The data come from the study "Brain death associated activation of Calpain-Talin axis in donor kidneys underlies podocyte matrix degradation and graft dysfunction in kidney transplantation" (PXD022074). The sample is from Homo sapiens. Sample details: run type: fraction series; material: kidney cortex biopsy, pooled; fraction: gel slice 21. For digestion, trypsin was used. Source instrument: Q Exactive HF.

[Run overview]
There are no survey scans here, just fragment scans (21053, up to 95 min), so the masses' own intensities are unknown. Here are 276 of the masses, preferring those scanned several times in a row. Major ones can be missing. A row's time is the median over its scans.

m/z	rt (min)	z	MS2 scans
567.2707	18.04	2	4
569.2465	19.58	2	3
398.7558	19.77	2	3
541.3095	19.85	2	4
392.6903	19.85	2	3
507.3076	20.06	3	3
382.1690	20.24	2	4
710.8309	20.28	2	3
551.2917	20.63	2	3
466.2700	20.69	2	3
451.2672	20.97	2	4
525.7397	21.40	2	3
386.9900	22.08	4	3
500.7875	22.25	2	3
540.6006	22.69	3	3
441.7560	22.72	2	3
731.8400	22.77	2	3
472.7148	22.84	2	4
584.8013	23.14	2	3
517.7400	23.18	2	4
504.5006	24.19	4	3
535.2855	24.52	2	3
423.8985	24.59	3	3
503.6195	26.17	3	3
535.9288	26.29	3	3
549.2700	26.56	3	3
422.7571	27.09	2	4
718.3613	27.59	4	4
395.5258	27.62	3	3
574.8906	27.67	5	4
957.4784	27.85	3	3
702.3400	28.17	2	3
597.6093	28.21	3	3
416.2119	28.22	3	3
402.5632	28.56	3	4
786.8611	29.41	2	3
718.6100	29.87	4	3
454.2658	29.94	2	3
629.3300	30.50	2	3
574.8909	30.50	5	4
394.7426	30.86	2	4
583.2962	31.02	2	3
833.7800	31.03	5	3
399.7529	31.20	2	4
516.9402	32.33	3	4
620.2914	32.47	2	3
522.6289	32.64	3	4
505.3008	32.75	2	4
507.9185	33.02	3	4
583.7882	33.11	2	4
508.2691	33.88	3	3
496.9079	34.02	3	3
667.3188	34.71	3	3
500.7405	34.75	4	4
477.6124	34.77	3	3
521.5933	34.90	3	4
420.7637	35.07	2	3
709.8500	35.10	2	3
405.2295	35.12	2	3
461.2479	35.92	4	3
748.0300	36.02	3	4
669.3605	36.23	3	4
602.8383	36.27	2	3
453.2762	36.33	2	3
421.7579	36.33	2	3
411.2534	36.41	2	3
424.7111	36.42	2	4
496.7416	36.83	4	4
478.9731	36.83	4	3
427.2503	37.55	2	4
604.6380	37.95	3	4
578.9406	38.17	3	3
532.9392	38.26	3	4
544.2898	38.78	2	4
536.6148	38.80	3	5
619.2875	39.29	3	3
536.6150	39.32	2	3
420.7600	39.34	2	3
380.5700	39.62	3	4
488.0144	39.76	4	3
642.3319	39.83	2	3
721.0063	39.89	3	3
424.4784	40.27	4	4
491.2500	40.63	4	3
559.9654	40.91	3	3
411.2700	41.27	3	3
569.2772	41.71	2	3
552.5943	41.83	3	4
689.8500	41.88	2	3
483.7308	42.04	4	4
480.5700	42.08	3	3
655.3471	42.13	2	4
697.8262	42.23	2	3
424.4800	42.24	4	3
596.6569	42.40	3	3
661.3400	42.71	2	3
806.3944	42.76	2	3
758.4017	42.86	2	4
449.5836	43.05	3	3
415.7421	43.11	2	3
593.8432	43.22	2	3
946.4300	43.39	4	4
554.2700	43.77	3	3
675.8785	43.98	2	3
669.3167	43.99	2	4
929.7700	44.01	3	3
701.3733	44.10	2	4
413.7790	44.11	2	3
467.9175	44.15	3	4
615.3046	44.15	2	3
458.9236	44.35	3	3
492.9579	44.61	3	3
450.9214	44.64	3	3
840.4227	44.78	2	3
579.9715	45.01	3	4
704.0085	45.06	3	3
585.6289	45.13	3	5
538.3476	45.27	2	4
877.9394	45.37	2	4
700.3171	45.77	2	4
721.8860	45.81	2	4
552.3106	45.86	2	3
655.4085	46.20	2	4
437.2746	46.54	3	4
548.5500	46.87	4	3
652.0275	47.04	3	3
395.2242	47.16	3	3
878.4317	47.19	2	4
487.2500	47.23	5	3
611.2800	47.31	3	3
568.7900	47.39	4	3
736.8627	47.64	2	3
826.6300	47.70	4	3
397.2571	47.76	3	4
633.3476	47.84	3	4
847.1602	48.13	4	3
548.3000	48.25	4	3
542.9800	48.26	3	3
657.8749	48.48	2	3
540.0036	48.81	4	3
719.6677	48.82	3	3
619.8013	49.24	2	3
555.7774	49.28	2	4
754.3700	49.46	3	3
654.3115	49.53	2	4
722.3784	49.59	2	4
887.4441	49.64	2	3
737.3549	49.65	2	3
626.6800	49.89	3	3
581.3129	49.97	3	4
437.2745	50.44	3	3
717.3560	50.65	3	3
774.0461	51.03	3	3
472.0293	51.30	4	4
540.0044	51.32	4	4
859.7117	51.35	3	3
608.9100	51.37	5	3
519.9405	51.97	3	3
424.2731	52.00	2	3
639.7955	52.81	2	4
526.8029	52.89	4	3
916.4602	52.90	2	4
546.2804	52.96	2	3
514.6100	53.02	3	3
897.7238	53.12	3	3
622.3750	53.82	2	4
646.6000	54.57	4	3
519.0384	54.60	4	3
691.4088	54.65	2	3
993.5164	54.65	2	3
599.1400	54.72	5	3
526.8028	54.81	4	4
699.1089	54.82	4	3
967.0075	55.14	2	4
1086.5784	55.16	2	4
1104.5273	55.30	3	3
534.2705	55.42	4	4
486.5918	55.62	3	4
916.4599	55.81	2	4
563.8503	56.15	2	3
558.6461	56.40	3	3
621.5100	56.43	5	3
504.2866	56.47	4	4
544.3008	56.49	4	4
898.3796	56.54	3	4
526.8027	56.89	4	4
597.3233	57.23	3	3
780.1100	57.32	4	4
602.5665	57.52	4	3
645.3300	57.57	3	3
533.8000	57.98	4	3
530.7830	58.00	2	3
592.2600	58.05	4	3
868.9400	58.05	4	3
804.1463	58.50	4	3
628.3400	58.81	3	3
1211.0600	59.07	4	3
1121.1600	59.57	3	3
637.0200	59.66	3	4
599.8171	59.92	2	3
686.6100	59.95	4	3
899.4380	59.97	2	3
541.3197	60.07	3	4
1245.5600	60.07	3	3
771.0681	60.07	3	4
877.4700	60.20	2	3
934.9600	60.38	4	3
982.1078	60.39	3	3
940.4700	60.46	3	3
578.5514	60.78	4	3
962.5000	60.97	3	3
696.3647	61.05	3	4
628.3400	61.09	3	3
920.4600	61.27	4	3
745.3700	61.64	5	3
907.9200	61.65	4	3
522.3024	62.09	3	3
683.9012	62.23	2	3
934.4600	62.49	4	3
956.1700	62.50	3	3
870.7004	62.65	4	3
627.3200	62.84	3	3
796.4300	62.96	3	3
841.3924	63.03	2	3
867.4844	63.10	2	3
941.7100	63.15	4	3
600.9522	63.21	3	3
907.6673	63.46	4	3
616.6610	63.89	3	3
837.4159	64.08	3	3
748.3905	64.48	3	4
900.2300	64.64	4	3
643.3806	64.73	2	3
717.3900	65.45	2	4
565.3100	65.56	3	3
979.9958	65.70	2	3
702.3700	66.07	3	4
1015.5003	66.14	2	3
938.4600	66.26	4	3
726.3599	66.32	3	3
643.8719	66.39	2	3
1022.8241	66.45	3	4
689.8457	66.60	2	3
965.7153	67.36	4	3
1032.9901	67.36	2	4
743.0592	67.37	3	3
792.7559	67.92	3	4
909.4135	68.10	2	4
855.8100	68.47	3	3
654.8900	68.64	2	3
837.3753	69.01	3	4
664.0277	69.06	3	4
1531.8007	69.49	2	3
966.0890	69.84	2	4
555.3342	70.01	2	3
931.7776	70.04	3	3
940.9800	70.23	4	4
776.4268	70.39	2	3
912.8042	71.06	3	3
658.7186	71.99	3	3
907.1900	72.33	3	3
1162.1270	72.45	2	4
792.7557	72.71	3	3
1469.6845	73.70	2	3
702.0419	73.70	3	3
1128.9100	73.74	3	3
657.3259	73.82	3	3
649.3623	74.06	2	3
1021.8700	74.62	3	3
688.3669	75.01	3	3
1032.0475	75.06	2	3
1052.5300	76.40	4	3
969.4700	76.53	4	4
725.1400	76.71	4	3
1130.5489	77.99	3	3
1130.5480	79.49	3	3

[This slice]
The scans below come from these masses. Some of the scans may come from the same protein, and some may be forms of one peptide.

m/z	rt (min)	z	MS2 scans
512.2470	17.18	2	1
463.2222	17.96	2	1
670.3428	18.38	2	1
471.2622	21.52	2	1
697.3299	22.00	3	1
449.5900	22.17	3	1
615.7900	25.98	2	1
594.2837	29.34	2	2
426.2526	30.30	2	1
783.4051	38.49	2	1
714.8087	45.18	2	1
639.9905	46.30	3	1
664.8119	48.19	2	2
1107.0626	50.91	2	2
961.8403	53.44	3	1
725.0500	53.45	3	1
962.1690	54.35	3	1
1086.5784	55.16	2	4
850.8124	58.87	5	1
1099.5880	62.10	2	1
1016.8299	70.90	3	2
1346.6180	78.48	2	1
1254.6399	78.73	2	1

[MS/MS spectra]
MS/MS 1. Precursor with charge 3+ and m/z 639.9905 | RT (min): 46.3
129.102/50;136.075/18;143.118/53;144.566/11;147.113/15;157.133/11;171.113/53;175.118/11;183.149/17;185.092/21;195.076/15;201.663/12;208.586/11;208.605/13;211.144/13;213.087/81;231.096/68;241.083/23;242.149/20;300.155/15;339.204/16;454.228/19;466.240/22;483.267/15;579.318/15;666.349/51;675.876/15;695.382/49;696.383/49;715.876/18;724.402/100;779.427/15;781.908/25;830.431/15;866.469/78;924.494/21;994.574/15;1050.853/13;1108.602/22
Peptide matches:
1. EEPDPLQDKSISLYQR [0.99]
Ion assignments: 724.402 -> y12(2+), 213.087 -> int(PD), 866.469 -> y7, 231.096 -> a2, 666.349 -> y5, 781.908 -> y13(2+), 241.083 -> b2-H2O, 466.240 -> y3, 185.092 -> int(PD-CO), 242.149 -> int(LQ), 454.228 -> int(DPLQ), 715.876 -> y12-NH3(2+), 136.075 -> immonium Y, 183.149 -> int(PL-CO), 579.318 -> y4, 675.876 -> y11(2+), 779.427 -> y6, 994.574 -> y8, 830.431 -> y14(2+), 211.144 -> int(PL), 175.118 -> y1

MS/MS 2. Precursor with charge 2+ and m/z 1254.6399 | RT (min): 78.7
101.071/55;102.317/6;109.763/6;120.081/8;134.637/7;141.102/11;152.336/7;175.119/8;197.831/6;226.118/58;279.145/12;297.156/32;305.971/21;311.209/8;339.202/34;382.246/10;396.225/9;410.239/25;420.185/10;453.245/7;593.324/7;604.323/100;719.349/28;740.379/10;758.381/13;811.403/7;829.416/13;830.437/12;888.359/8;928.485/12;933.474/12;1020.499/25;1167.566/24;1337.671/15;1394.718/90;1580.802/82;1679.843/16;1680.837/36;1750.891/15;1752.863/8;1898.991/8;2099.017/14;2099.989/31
Peptide matches:
1. APQIGGSFAVWGGLFSTIDC[Carbamidomethyl]GLVR [0.99]
Ion assignments: 604.323 -> y5, 1394.718 -> y13, 1580.802 -> y14, 226.118 -> int(PQ), 101.071 -> immonium Q, 339.202 -> int(PQI), 297.156 -> b3, 719.349 -> y6, 410.239 -> b4, 1020.499 -> y9, 1167.566 -> y10, 1679.843 -> y15, 1337.671 -> y12, 1750.891 -> y16, 2099.017 -> y20, 758.381 -> b8, 829.416 -> b9, 928.485 -> b10, 279.145 -> b3-H2O, 933.474 -> y8, 141.102 -> a2, 740.379 -> b8-H2O, 382.246 -> a4, 396.225 -> int(PQIG), 175.119 -> y1, 120.081 -> immonium F, 811.403 -> b9-H2O, 453.245 -> int(PQIGG)

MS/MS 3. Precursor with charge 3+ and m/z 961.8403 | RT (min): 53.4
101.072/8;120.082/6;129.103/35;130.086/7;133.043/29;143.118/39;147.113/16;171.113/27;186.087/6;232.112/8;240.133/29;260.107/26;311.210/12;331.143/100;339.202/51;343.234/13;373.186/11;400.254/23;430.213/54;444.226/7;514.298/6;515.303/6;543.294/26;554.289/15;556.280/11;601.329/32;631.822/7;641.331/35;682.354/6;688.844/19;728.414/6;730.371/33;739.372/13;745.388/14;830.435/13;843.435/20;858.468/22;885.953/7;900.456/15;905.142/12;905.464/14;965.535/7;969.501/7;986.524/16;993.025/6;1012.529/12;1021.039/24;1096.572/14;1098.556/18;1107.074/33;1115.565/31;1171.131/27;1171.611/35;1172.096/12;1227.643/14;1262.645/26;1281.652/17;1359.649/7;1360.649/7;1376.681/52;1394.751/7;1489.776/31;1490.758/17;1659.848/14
Peptide matches:
1. AVC[Carbamidomethyl]VLKGDGPVQGIINFEQKESNGPVK [0.99]
Ion assignments: 331.143 -> b3, 430.213 -> b4, 1376.681 -> y12, 143.118 -> a2, 641.331 -> b13(2+), 129.103 -> y1-H2O, 730.371 -> y7, 1107.074 -> y21(2+), 601.329 -> y6, 1115.565 -> y10, 1489.776 -> y13, 133.043 -> immonium C(cam), 171.113 -> b2, 1171.131 -> y22(2+), 543.294 -> b5, 260.107 -> int(VC[Carbamidomethyl]), 1262.645 -> y11, 1021.039 -> y19(2+), 400.254 -> y4, 858.468 -> y8, 843.435 -> b8, 688.844 -> y12(2+), 1098.556 -> y10-NH3, 1281.652 -> b13, 147.113 -> y1, 986.524 -> y9, 900.456 -> b9, 745.388 -> y13(2+), 1227.643 -> y23(2+), 1096.572 -> b11, 1659.848 -> y15, 343.234 -> y3, 830.435 -> y15(2+), 905.142 -> y25(3+), 1012.529 -> y19-NH3(2+), 101.072 -> immonium Q, 232.112 -> int(VC[Carbamidomethyl]-CO), 631.822 -> y11(2+), 1360.649 -> y12-NH3 isotope, 1394.751 -> b14, 885.953 -> y16-NH3(2+), 1359.649 -> y12-NH3, 130.086 -> y1-NH3, 969.501 -> y9-NH3, 515.303 -> a5, 186.087 -> int(QG), 728.414 -> b7, 120.082 -> immonium F, 514.298 -> y5

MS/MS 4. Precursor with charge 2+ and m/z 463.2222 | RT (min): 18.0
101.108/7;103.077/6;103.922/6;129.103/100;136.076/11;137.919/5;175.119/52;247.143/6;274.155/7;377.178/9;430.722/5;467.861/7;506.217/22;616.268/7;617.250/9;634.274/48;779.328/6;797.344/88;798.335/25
Peptide matches:
1. KYQESDR [0.99]
Ion assignments: 797.344 -> y6, 175.119 -> y1, 634.274 -> y5, 506.217 -> y4, 136.076 -> immonium Y, 377.178 -> y3, 617.250 -> y5-NH3, 274.155 -> b2-H2O, 101.108 -> a1, 616.268 -> y5-H2O, 779.328 -> y6-H2O

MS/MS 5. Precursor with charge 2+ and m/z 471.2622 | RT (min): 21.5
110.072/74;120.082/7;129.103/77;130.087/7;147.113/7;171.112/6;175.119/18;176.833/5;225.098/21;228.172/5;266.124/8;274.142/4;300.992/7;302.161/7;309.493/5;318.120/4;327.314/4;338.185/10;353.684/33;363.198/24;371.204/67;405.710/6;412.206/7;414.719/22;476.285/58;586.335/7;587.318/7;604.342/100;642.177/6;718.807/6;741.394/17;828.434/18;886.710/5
Peptide matches:
1. LSHQITSR [0.99]
Ion assignments: 604.342 -> y5, 110.072 -> immonium H, 371.204 -> y6(2+), 476.285 -> y4, 363.198 -> y3, 414.719 -> y7(2+), 225.098 -> int(SH), 175.119 -> y1, 828.434 -> y7, 741.394 -> y6, 338.185 -> b3, 266.124 -> int(HQ), 586.335 -> y5-H2O, 587.318 -> y5-NH3, 405.710 -> y7-H2O(2+)

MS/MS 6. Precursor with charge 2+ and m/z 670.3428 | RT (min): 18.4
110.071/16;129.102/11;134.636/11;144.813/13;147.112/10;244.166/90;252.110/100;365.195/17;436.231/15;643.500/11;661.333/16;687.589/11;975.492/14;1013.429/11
Peptide matches:
1. GGHIAKDC[Carbamidomethyl]KEPK [0.99]
Ion assignments: 252.110 -> b3, 244.166 -> y2, 365.195 -> b4, 110.071 -> immonium H, 661.333 -> y5, 436.231 -> b5, 975.492 -> y8, 129.102 -> y1-H2O, 147.112 -> y1

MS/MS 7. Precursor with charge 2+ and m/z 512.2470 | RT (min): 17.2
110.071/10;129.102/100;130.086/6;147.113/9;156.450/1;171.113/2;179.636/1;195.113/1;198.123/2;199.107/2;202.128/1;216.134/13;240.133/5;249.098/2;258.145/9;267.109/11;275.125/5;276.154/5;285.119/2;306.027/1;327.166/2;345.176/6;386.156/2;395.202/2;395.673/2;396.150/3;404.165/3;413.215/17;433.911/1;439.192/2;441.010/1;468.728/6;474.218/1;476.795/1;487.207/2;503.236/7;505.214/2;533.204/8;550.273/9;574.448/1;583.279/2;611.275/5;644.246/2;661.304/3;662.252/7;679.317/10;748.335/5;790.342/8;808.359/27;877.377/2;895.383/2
Peptide matches:
1. SKEEHHEK [0.99]
Ion assignments: 129.102 -> y1-H2O, 808.359 -> y6, 413.215 -> y3, 216.134 -> b2, 267.109 -> int(EH), 110.071 -> immonium H, 679.317 -> y5, 258.145 -> y2-H2O, 147.113 -> y1, 550.273 -> y4, 790.342 -> y6-H2O, 503.236 -> p-H2O(2+), 130.086 -> y1-NH3, 345.176 -> b3, 468.728 -> y7(2+), 611.275 -> b5, 275.125 -> int(HH), 748.335 -> b6, 276.154 -> y2, 404.165 -> int(EHH), 396.150 -> int(EEH), 661.304 -> y5-H2O, 583.279 -> a5, 877.377 -> b7, 386.156 -> int(EHH-H2O), 439.192 -> b7(2+), 327.166 -> b3-H2O, 249.098 -> int(EH-H2O), 199.107 -> b2-NH3, 198.123 -> b2-H2O, 395.673 -> y6-H2O(2+), 395.202 -> y3-H2O, 474.218 -> b4

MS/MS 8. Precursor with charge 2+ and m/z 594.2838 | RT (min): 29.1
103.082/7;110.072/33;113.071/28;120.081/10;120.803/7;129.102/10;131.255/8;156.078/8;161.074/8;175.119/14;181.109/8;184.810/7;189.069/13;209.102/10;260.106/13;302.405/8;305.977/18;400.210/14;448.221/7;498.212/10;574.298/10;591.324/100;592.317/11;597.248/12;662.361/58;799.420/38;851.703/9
Peptide matches:
1. GMAEHAPATFR [0.99]
Ion assignments: 591.324 -> y5, 662.361 -> y6, 799.420 -> y7, 110.072 -> immonium H, 175.119 -> y1, 400.210 -> y7(2+), 260.106 -> b3, 189.069 -> b2, 597.248 -> b6, 120.081 -> immonium F, 574.298 -> y5-NH3, 209.102 -> int(HA), 181.109 -> int(HA-CO), 161.074 -> a2

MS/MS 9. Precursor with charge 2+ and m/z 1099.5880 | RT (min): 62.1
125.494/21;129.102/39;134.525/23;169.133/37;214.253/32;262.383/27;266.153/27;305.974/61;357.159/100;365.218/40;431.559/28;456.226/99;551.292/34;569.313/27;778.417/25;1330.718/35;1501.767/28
Peptide matches:
1. [Delta:H(2)C(2)]-AVC[Carbamidomethyl]VLKGDGPVQGIINFEQK [0.40]
Ion assignments: 357.159 -> b3, 456.226 -> b4, 129.102 -> y1-H2O, 169.133 -> a2, 551.292 -> y4, 1501.767 -> y14, 569.313 -> b5, 778.417 -> y6

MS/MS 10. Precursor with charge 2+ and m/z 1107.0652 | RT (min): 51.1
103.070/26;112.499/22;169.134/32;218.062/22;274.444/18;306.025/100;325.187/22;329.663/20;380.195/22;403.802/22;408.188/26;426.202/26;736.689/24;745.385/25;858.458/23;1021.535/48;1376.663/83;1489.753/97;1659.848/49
Compared with scan 3, the neutral mass is about 670.38 Da lighter. The peaks in common include scan 3's y8, y12, y13, y13(2+) and y15.
Peptide matches:
1. GDGPVQGIINFEQKESNGPVK [0.90]
Ion assignments: 1489.753 -> y13, 1376.663 -> y12, 1659.848 -> y15, 408.188 -> b5-H2O, 426.202 -> b5, 745.385 -> y13(2+), 858.458 -> y8

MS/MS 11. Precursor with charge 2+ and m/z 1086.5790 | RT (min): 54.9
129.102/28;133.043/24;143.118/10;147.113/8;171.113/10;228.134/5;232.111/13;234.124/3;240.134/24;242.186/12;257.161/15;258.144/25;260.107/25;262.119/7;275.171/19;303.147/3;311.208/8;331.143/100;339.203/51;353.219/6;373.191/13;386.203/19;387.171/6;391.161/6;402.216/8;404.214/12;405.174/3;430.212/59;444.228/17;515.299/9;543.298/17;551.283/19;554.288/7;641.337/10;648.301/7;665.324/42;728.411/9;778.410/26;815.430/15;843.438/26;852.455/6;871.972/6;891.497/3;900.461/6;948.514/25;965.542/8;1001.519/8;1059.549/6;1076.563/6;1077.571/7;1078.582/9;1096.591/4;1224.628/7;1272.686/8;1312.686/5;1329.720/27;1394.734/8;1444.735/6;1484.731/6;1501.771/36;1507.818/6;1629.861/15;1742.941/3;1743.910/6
Compared with scan 3, this peptide measures about 711.36 Da lighter. Shared peaks include that scan's b5, b7, b8, b9, b11, b13(2+), b14 and y1. Moved by the same mass: that scan's y9 to 275.171 (y2 here), y10 to 404.214 (y3 here), y11 to 551.283 (y4 here), y12 to 665.324 (y5 here), y13 to 778.410 (y6 here).
Peptide matches:
1. AVC[Carbamidomethyl]VLKGDGPVQGIINFEQK [0.99]
Ion assignments: 331.143 -> b3, 430.212 -> b4, 665.324 -> y5, 1501.771 -> y14, 129.102 -> y1-H2O, 1329.720 -> y12, 843.438 -> b8, 778.410 -> y6, 258.144 -> y2-NH3, 260.107 -> int(VC[Carbamidomethyl]), 948.514 -> y8, 133.043 -> immonium C(cam), 386.203 -> y3-H2O, 551.283 -> y4, 275.171 -> y2, 543.298 -> b5, 815.430 -> y15(2+), 1629.861 -> y15, 257.161 -> y2-H2O, 232.111 -> int(VC[Carbamidomethyl]-CO), 373.191 -> int(C[Carbamidomethyl]VL), 242.186 -> int(LK), 404.214 -> y3, 641.337 -> b13(2+), 171.113 -> b2, 143.118 -> a2, 515.299 -> a5, 728.411 -> b7, 1078.582 -> b11-H2O, 147.113 -> y1, 402.216 -> a4, 1394.734 -> b14, 1272.686 -> y11, 1001.519 -> y18(2+), 1224.628 -> b12, 648.301 -> y5-NH3, 262.119 -> int(NF), 1077.571 -> p-H2O(2+), 1484.731 -> y14-NH3, 391.161 -> int(NFE), 1076.563 -> y9, 1059.549 -> y9-NH3, 900.461 -> b9, 1507.818 -> b15, 1444.735 -> y13, 871.972 -> y16(2+), 228.134 -> int(VQ), 1312.686 -> y12-NH3, 1096.591 -> b11, 891.497 -> y7, 1742.941 -> y16, 234.124 -> int(NF-CO), 303.147 -> a3, 405.174 -> int(FEQ)

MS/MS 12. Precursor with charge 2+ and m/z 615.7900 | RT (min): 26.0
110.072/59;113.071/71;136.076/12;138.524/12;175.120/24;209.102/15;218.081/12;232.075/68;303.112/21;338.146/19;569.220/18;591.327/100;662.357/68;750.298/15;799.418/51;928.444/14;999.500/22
Compared with scan 8, this peptide measures about 43.01 Da heavier. Recurring here: that scan's y1, y5, y6 and y7. Moved by the same mass: that scan's b2 to 232.075, b3 to 303.112.
Peptide matches:
1. [Carbamyl]-GMAEHAPATFR [0.85]
Ion assignments: 591.327 -> y5, 232.075 -> b2, 662.357 -> y6, 110.072 -> immonium H, 799.418 -> y7, 175.120 -> y1, 999.500 -> y9, 303.112 -> b3, 338.146 -> int(AEH), 569.220 -> b5, 209.102 -> int(HA)

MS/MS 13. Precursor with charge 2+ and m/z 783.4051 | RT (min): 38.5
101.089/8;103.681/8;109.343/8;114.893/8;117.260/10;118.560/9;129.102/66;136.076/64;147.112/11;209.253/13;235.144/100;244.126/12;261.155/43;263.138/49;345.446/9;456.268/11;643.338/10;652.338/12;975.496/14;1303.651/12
Peptide matches:
1. YVEAKDC[Carbamidomethyl]LNVLNK [0.90]
Ion assignments: 235.144 -> a2, 129.102 -> y1-H2O, 136.076 -> immonium Y, 263.138 -> b2, 261.155 -> y2, 975.496 -> y8, 652.338 -> y11(2+), 244.126 -> y2-NH3, 1303.651 -> y11, 147.112 -> y1, 643.338 -> y11-H2O(2+)

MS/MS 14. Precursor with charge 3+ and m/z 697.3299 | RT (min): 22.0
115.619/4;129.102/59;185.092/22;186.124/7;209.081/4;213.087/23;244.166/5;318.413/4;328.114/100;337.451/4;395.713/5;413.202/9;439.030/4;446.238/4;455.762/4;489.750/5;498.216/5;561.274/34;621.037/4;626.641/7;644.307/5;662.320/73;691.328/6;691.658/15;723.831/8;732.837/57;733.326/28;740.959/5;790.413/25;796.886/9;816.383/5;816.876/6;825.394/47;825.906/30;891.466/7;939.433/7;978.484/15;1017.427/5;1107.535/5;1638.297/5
Peptide matches:
1. [Delta:H(2)C(2)]-ADDLGKGGNEESTKTGNAGSR [0.90]
Ion assignments: 328.114 -> b3, 662.320 -> y7, 732.837 -> y15(2+), 825.394 -> y17(2+), 561.274 -> y6, 790.413 -> y8, 213.087 -> b2, 185.092 -> a2, 978.484 -> y10, 691.658 -> p-NH3(3+), 796.886 -> y16(2+), 723.831 -> y15-H2O(2+), 186.124 -> int(GK), 939.433 -> y19(2+), 891.466 -> y9, 691.328 -> p-H2O(3+), 816.876 -> y17-NH3(2+), 498.216 -> b5, 1107.535 -> y11, 489.750 -> y10(2+), 644.307 -> y7-H2O, 395.713 -> y8(2+), 816.383 -> y17-H2O(2+), 446.238 -> y9(2+)

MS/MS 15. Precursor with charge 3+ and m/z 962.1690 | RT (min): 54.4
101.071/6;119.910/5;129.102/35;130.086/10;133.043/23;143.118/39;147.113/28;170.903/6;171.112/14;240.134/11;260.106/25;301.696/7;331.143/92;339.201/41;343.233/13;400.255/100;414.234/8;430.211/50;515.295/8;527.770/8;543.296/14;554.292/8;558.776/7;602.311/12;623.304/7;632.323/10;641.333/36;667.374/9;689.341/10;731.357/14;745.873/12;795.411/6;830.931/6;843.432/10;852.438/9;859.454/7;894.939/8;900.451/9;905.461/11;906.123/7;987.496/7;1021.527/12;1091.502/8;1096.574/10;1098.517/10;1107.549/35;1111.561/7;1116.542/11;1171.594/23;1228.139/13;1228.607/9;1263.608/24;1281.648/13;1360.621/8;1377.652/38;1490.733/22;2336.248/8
Compared with scan 3, the neutral mass is about 0.99 Da heavier. The peaks in common include scan 3's b8, b9, b11, b13, b13(2+), y1, y3 and y4. Moved by the same mass: scan 3's y6 to 602.311, y7 to 731.357, y8 to 859.454, y9 to 987.496, y10 to 1116.542.
Peptide matches:
1. AVC[Carbamidomethyl]VLKGDGPVQGIINFEQKESN[Deamidated]GPVK [0.98]
Ion assignments: 400.255 -> y4, 331.143 -> b3, 430.211 -> b4, 143.118 -> a2, 1377.652 -> y12, 641.333 -> b13(2+), 129.102 -> y1-H2O, 1107.549 -> y21(2+), 147.113 -> y1, 260.106 -> int(VC[Carbamidomethyl]), 1263.608 -> y11, 1171.594 -> y22(2+), 133.043 -> immonium C(cam), 1490.733 -> y13, 171.112 -> b2, 731.357 -> y7, 543.296 -> b5, 1281.648 -> b13, 343.233 -> y3, 1228.139 -> y23(2+), 602.311 -> y6, 1021.527 -> y19(2+), 745.873 -> y13(2+), 905.461 -> y25(3+), 1116.542 -> y10, 632.323 -> y11(2+), 130.086 -> y1-NH3, 689.341 -> y12(2+), 843.432 -> b8, 1096.574 -> b11, 900.451 -> b9, 414.234 -> int(LKGD), 515.295 -> a5, 1360.621 -> y12-NH3, 987.496 -> y9, 623.304 -> y11-H2O(2+), 859.454 -> y8, 558.776 -> y10(2+), 101.071 -> immonium Q, 830.931 -> y15(2+)

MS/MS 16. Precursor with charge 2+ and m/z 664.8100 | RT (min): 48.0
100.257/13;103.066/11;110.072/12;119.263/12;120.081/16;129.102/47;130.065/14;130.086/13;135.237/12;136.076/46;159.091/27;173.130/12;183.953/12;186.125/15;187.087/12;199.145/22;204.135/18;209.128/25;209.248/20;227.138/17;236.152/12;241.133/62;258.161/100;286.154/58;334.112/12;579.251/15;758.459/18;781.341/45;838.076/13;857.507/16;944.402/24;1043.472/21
Peptide matches: unknown

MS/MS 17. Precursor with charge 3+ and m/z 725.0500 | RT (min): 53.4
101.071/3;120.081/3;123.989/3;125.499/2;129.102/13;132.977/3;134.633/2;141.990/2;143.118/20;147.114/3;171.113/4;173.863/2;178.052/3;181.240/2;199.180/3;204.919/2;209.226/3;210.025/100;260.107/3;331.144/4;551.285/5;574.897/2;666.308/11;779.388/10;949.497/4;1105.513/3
Compared with scan 11, this peptide measures about 0.98 Da heavier. Recurring here: scan 11's b2, b3, y1 and y4. Moved by the same mass: that scan's y5 to 666.308, y6 to 779.388, y8 to 949.497.
Peptide matches:
1. AVC[Carbamidomethyl]VLKGDGPVQGIIN[Deamidated]FEQK [0.85]
Ion assignments: 143.118 -> a2, 129.102 -> y1-H2O, 666.308 -> y5, 779.388 -> y6, 551.285 -> y4, 949.497 -> y8, 171.113 -> b2, 331.144 -> b3, 147.114 -> y1, 120.081 -> immonium F, 101.071 -> immonium Q

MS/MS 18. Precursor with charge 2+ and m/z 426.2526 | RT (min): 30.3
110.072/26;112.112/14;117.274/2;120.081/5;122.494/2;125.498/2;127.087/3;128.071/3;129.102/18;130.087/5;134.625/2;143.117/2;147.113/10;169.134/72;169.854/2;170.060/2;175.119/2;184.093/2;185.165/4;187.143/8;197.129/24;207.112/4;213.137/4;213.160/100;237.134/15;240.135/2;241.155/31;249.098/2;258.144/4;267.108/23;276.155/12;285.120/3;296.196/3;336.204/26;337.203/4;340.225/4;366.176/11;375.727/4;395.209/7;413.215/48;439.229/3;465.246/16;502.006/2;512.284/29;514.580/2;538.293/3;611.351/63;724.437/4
Peptide matches:
1. [Delta:H(2)C(2)]-TLVVHEK [0.85]
Ion assignments: 213.160 -> a2, 611.351 -> y5, 413.215 -> y3, 241.155 -> b2, 512.284 -> y4, 336.204 -> int(VVH), 110.072 -> immonium H, 267.108 -> int(HE), 129.102 -> y1-H2O, 465.246 -> int(VVHE), 237.134 -> int(VH), 276.155 -> y2, 366.176 -> int(VHE), 147.113 -> y1, 130.087 -> y1-NH3, 258.144 -> y2-H2O, 724.437 -> y6, 340.225 -> b3, 128.071 -> b1, 249.098 -> int(HE-H2O)

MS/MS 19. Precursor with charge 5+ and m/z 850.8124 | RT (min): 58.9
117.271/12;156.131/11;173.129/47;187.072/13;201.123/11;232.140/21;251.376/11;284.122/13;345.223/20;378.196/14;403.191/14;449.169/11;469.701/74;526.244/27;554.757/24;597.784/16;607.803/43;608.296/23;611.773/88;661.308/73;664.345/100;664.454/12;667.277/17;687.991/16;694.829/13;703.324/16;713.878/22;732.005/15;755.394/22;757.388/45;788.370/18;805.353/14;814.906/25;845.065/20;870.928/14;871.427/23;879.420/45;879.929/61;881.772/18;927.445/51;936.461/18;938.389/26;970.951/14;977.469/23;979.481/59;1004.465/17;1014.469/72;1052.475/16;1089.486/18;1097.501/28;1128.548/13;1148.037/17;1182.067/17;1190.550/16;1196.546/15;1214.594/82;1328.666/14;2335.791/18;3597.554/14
Peptide matches:
1. DEERHVGDLGNVTADKDGVADVSIEDSVISLSGDHC[Carbamidomethyl]IIGR [0.99]
Ion assignments: 664.345 -> y12(2+), 611.773 -> b11(2+), 1214.594 -> y11, 469.701 -> b8(2+), 661.308 -> b12(2+), 1014.469 -> y9, 879.929 -> y16(2+) isotope, 979.481 -> y18(2+), 927.445 -> y8, 173.129 -> int(VT-CO), 879.420 -> y16(2+), 757.388 -> y14(2+), 607.803 -> y11(2+), 1097.501 -> b21(2+), 526.244 -> b9(2+), 938.389 -> b8, 814.906 -> y15(2+), 554.757 -> b10(2+), 713.878 -> y13(2+), 755.394 -> y6, 232.140 -> y2, 345.223 -> y3, 667.277 -> b5, 1004.465 -> b19(2+), 1190.550 -> b23(2+), 703.324 -> b13-NH3(2+), 732.005 -> b21(3+), 805.353 -> b7-H2O, 378.196 -> y6(2+), 187.072 -> int(AD), 201.123 -> int(VT)

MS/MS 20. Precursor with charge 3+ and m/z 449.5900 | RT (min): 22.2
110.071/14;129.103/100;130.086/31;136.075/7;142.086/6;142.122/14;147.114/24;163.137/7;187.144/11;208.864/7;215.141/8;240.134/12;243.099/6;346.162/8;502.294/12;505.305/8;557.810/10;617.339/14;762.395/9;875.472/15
Peptide matches:
1. LTEKLQETKEK [0.99]
Ion assignments: 129.103 -> y1-H2O, 130.086 -> y1-NH3, 147.114 -> y1, 875.472 -> y7, 617.339 -> y10(2+), 502.294 -> y8(2+), 187.144 -> a2, 557.810 -> y9-H2O(2+), 762.395 -> y6, 215.141 -> b2, 505.305 -> y4

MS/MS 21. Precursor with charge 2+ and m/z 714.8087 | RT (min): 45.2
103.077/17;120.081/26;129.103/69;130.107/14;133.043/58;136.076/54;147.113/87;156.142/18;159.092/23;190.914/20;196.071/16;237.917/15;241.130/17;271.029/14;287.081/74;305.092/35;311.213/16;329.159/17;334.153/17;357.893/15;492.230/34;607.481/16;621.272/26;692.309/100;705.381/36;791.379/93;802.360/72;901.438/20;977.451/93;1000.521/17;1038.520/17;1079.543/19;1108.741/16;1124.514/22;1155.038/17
Peptide matches:
1. GSC[Carbamidomethyl]FWVAESEEK [0.99]
Ion assignments: 692.309 -> y6, 977.451 -> y8, 791.379 -> y7, 147.113 -> y1, 287.081 -> b3-H2O, 129.103 -> y1-H2O, 133.043 -> immonium C(cam), 305.092 -> b3, 492.230 -> y4, 621.272 -> y5, 120.081 -> immonium F, 159.092 -> immonium W, 1124.514 -> y9, 334.153 -> int(FW), 130.107 -> y1-H2O isotope

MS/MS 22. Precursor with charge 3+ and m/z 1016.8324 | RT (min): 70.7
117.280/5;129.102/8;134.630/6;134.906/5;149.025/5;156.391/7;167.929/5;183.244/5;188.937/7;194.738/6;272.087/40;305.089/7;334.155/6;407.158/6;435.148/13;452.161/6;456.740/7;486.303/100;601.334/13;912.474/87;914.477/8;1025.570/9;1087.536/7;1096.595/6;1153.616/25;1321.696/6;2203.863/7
Peptide matches:
1. GSC[Carbamidomethyl]FWVAESEEKVVGMVGALPVDDPTLR [0.90]
Ion assignments: 486.303 -> y4, 912.474 -> y8, 1153.616 -> y11, 601.334 -> y5, 1025.570 -> y9, 456.740 -> y8(2+), 305.089 -> b3, 452.161 -> b4, 1096.595 -> y10, 334.155 -> int(FW)

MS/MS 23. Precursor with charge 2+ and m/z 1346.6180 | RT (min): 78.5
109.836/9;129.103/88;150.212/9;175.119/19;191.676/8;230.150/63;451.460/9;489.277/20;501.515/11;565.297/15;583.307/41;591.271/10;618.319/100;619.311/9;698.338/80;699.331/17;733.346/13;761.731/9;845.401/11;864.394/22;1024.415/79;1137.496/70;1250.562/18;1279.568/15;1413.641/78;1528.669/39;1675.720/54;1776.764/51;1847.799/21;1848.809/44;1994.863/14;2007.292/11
Peptide matches:
1. [Gln->pyro-Glu]-QITKEDFATFDYILC[Carbamidomethyl]MDESNLR [0.99]
Ion assignments: 618.319 -> y5, 698.338 -> b6, 1024.415 -> y8, 1413.641 -> y11, 1137.496 -> y9, 230.150 -> int(TK), 1675.720 -> y13, 1776.764 -> y14, 1848.809 -> y15 isotope, 583.307 -> b5, 1528.669 -> y12, 864.394 -> y7, 1847.799 -> y15, 489.277 -> y4, 175.119 -> y1, 1250.562 -> y10, 1279.568 -> b11, 565.297 -> b5-H2O, 1994.863 -> y16, 733.346 -> y6, 845.401 -> b7

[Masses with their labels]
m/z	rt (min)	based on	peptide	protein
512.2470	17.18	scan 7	SKEEHHEK	MRPS28
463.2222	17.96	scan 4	KYQESDR	NAT8 (or a close relative)
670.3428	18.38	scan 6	GGHIAKDC[Carbamidomethyl]KEPK	CNBP
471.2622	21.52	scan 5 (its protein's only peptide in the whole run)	LSHQITSR	RTN2 (rests on one peptide)
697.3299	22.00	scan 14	[Delta:H(2)C(2)]-ADDLGKGGNEESTKTGNAGSR	SOD1
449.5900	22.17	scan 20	LTEKLQETKEK	FAM210A
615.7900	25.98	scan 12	[Carbamyl]-GMAEHAPATFR	NAT8 (or a close relative)
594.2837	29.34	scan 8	GMAEHAPATFR	NAT8 (or a close relative)
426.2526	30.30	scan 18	[Delta:H(2)C(2)]-TLVVHEK	SOD1
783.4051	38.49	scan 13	YVEAKDC[Carbamidomethyl]LNVLNK	PFDN5
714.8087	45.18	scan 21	GSC[Carbamidomethyl]FWVAESEEK	NAT8 (or a close relative)
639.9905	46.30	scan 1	EEPDPLQDKSISLYQR	FAM210A
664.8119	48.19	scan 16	unknown	-
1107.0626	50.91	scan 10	GDGPVQGIINFEQKESNGPVK	SOD1
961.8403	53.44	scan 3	AVC[Carbamidomethyl]VLKGDGPVQGIINFEQKESNGPVK	SOD1
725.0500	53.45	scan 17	AVC[Carbamidomethyl]VLKGDGPVQGIIN[Deamidated]FEQK	SOD1
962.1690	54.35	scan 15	AVC[Carbamidomethyl]VLKGDGPVQGIINFEQKESN[Deamidated]GPVK	SOD1
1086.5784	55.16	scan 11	AVC[Carbamidomethyl]VLKGDGPVQGIINFEQK	SOD1
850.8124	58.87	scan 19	DEERHVGDLGNVTADKDGVADVSIEDSVISLSGDHC[Carbamidomethyl]IIGR	SOD1
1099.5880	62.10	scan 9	[Delta:H(2)C(2)]-AVC[Carbamidomethyl]VLKGDGPVQGIINFEQK (only a guess)	SOD1, if the peptide is right
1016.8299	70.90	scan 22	GSC[Carbamidomethyl]FWVAESEEKVVGMVGALPVDDPTLR	NAT8
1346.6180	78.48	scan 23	[Gln->pyro-Glu]-QITKEDFATFDYILC[Carbamidomethyl]MDESNLR	ACP1
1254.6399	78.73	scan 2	APQIGGSFAVWGGLFSTIDC[Carbamidomethyl]GLVR	TIMM17B

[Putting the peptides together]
- Scans 1 and 20: 2 peptides of Protein FAM210A (FAM210A, Q96ND0). These scans cover residues 110-125 and 254-264 of its 272 residues.
- Scans 3, 10, 11, 14, 15, 17, 18 and 19: 6 peptides of Superoxide dismutase [Cu-Zn] (SOD1, P00441). These scans cover residues 5-31 and 77-144 of its 154 residues. Scan 9 may belong here too.
- Scans 4, 8, 12, 21 and 22: 4 peptides of N-acetyltransferase 8 (NAT8, Q9UHE5). These scans cover residues 8-14, 24-34 and 106-133 of its 227 residues. 3 of the peptides could also come from a close relative.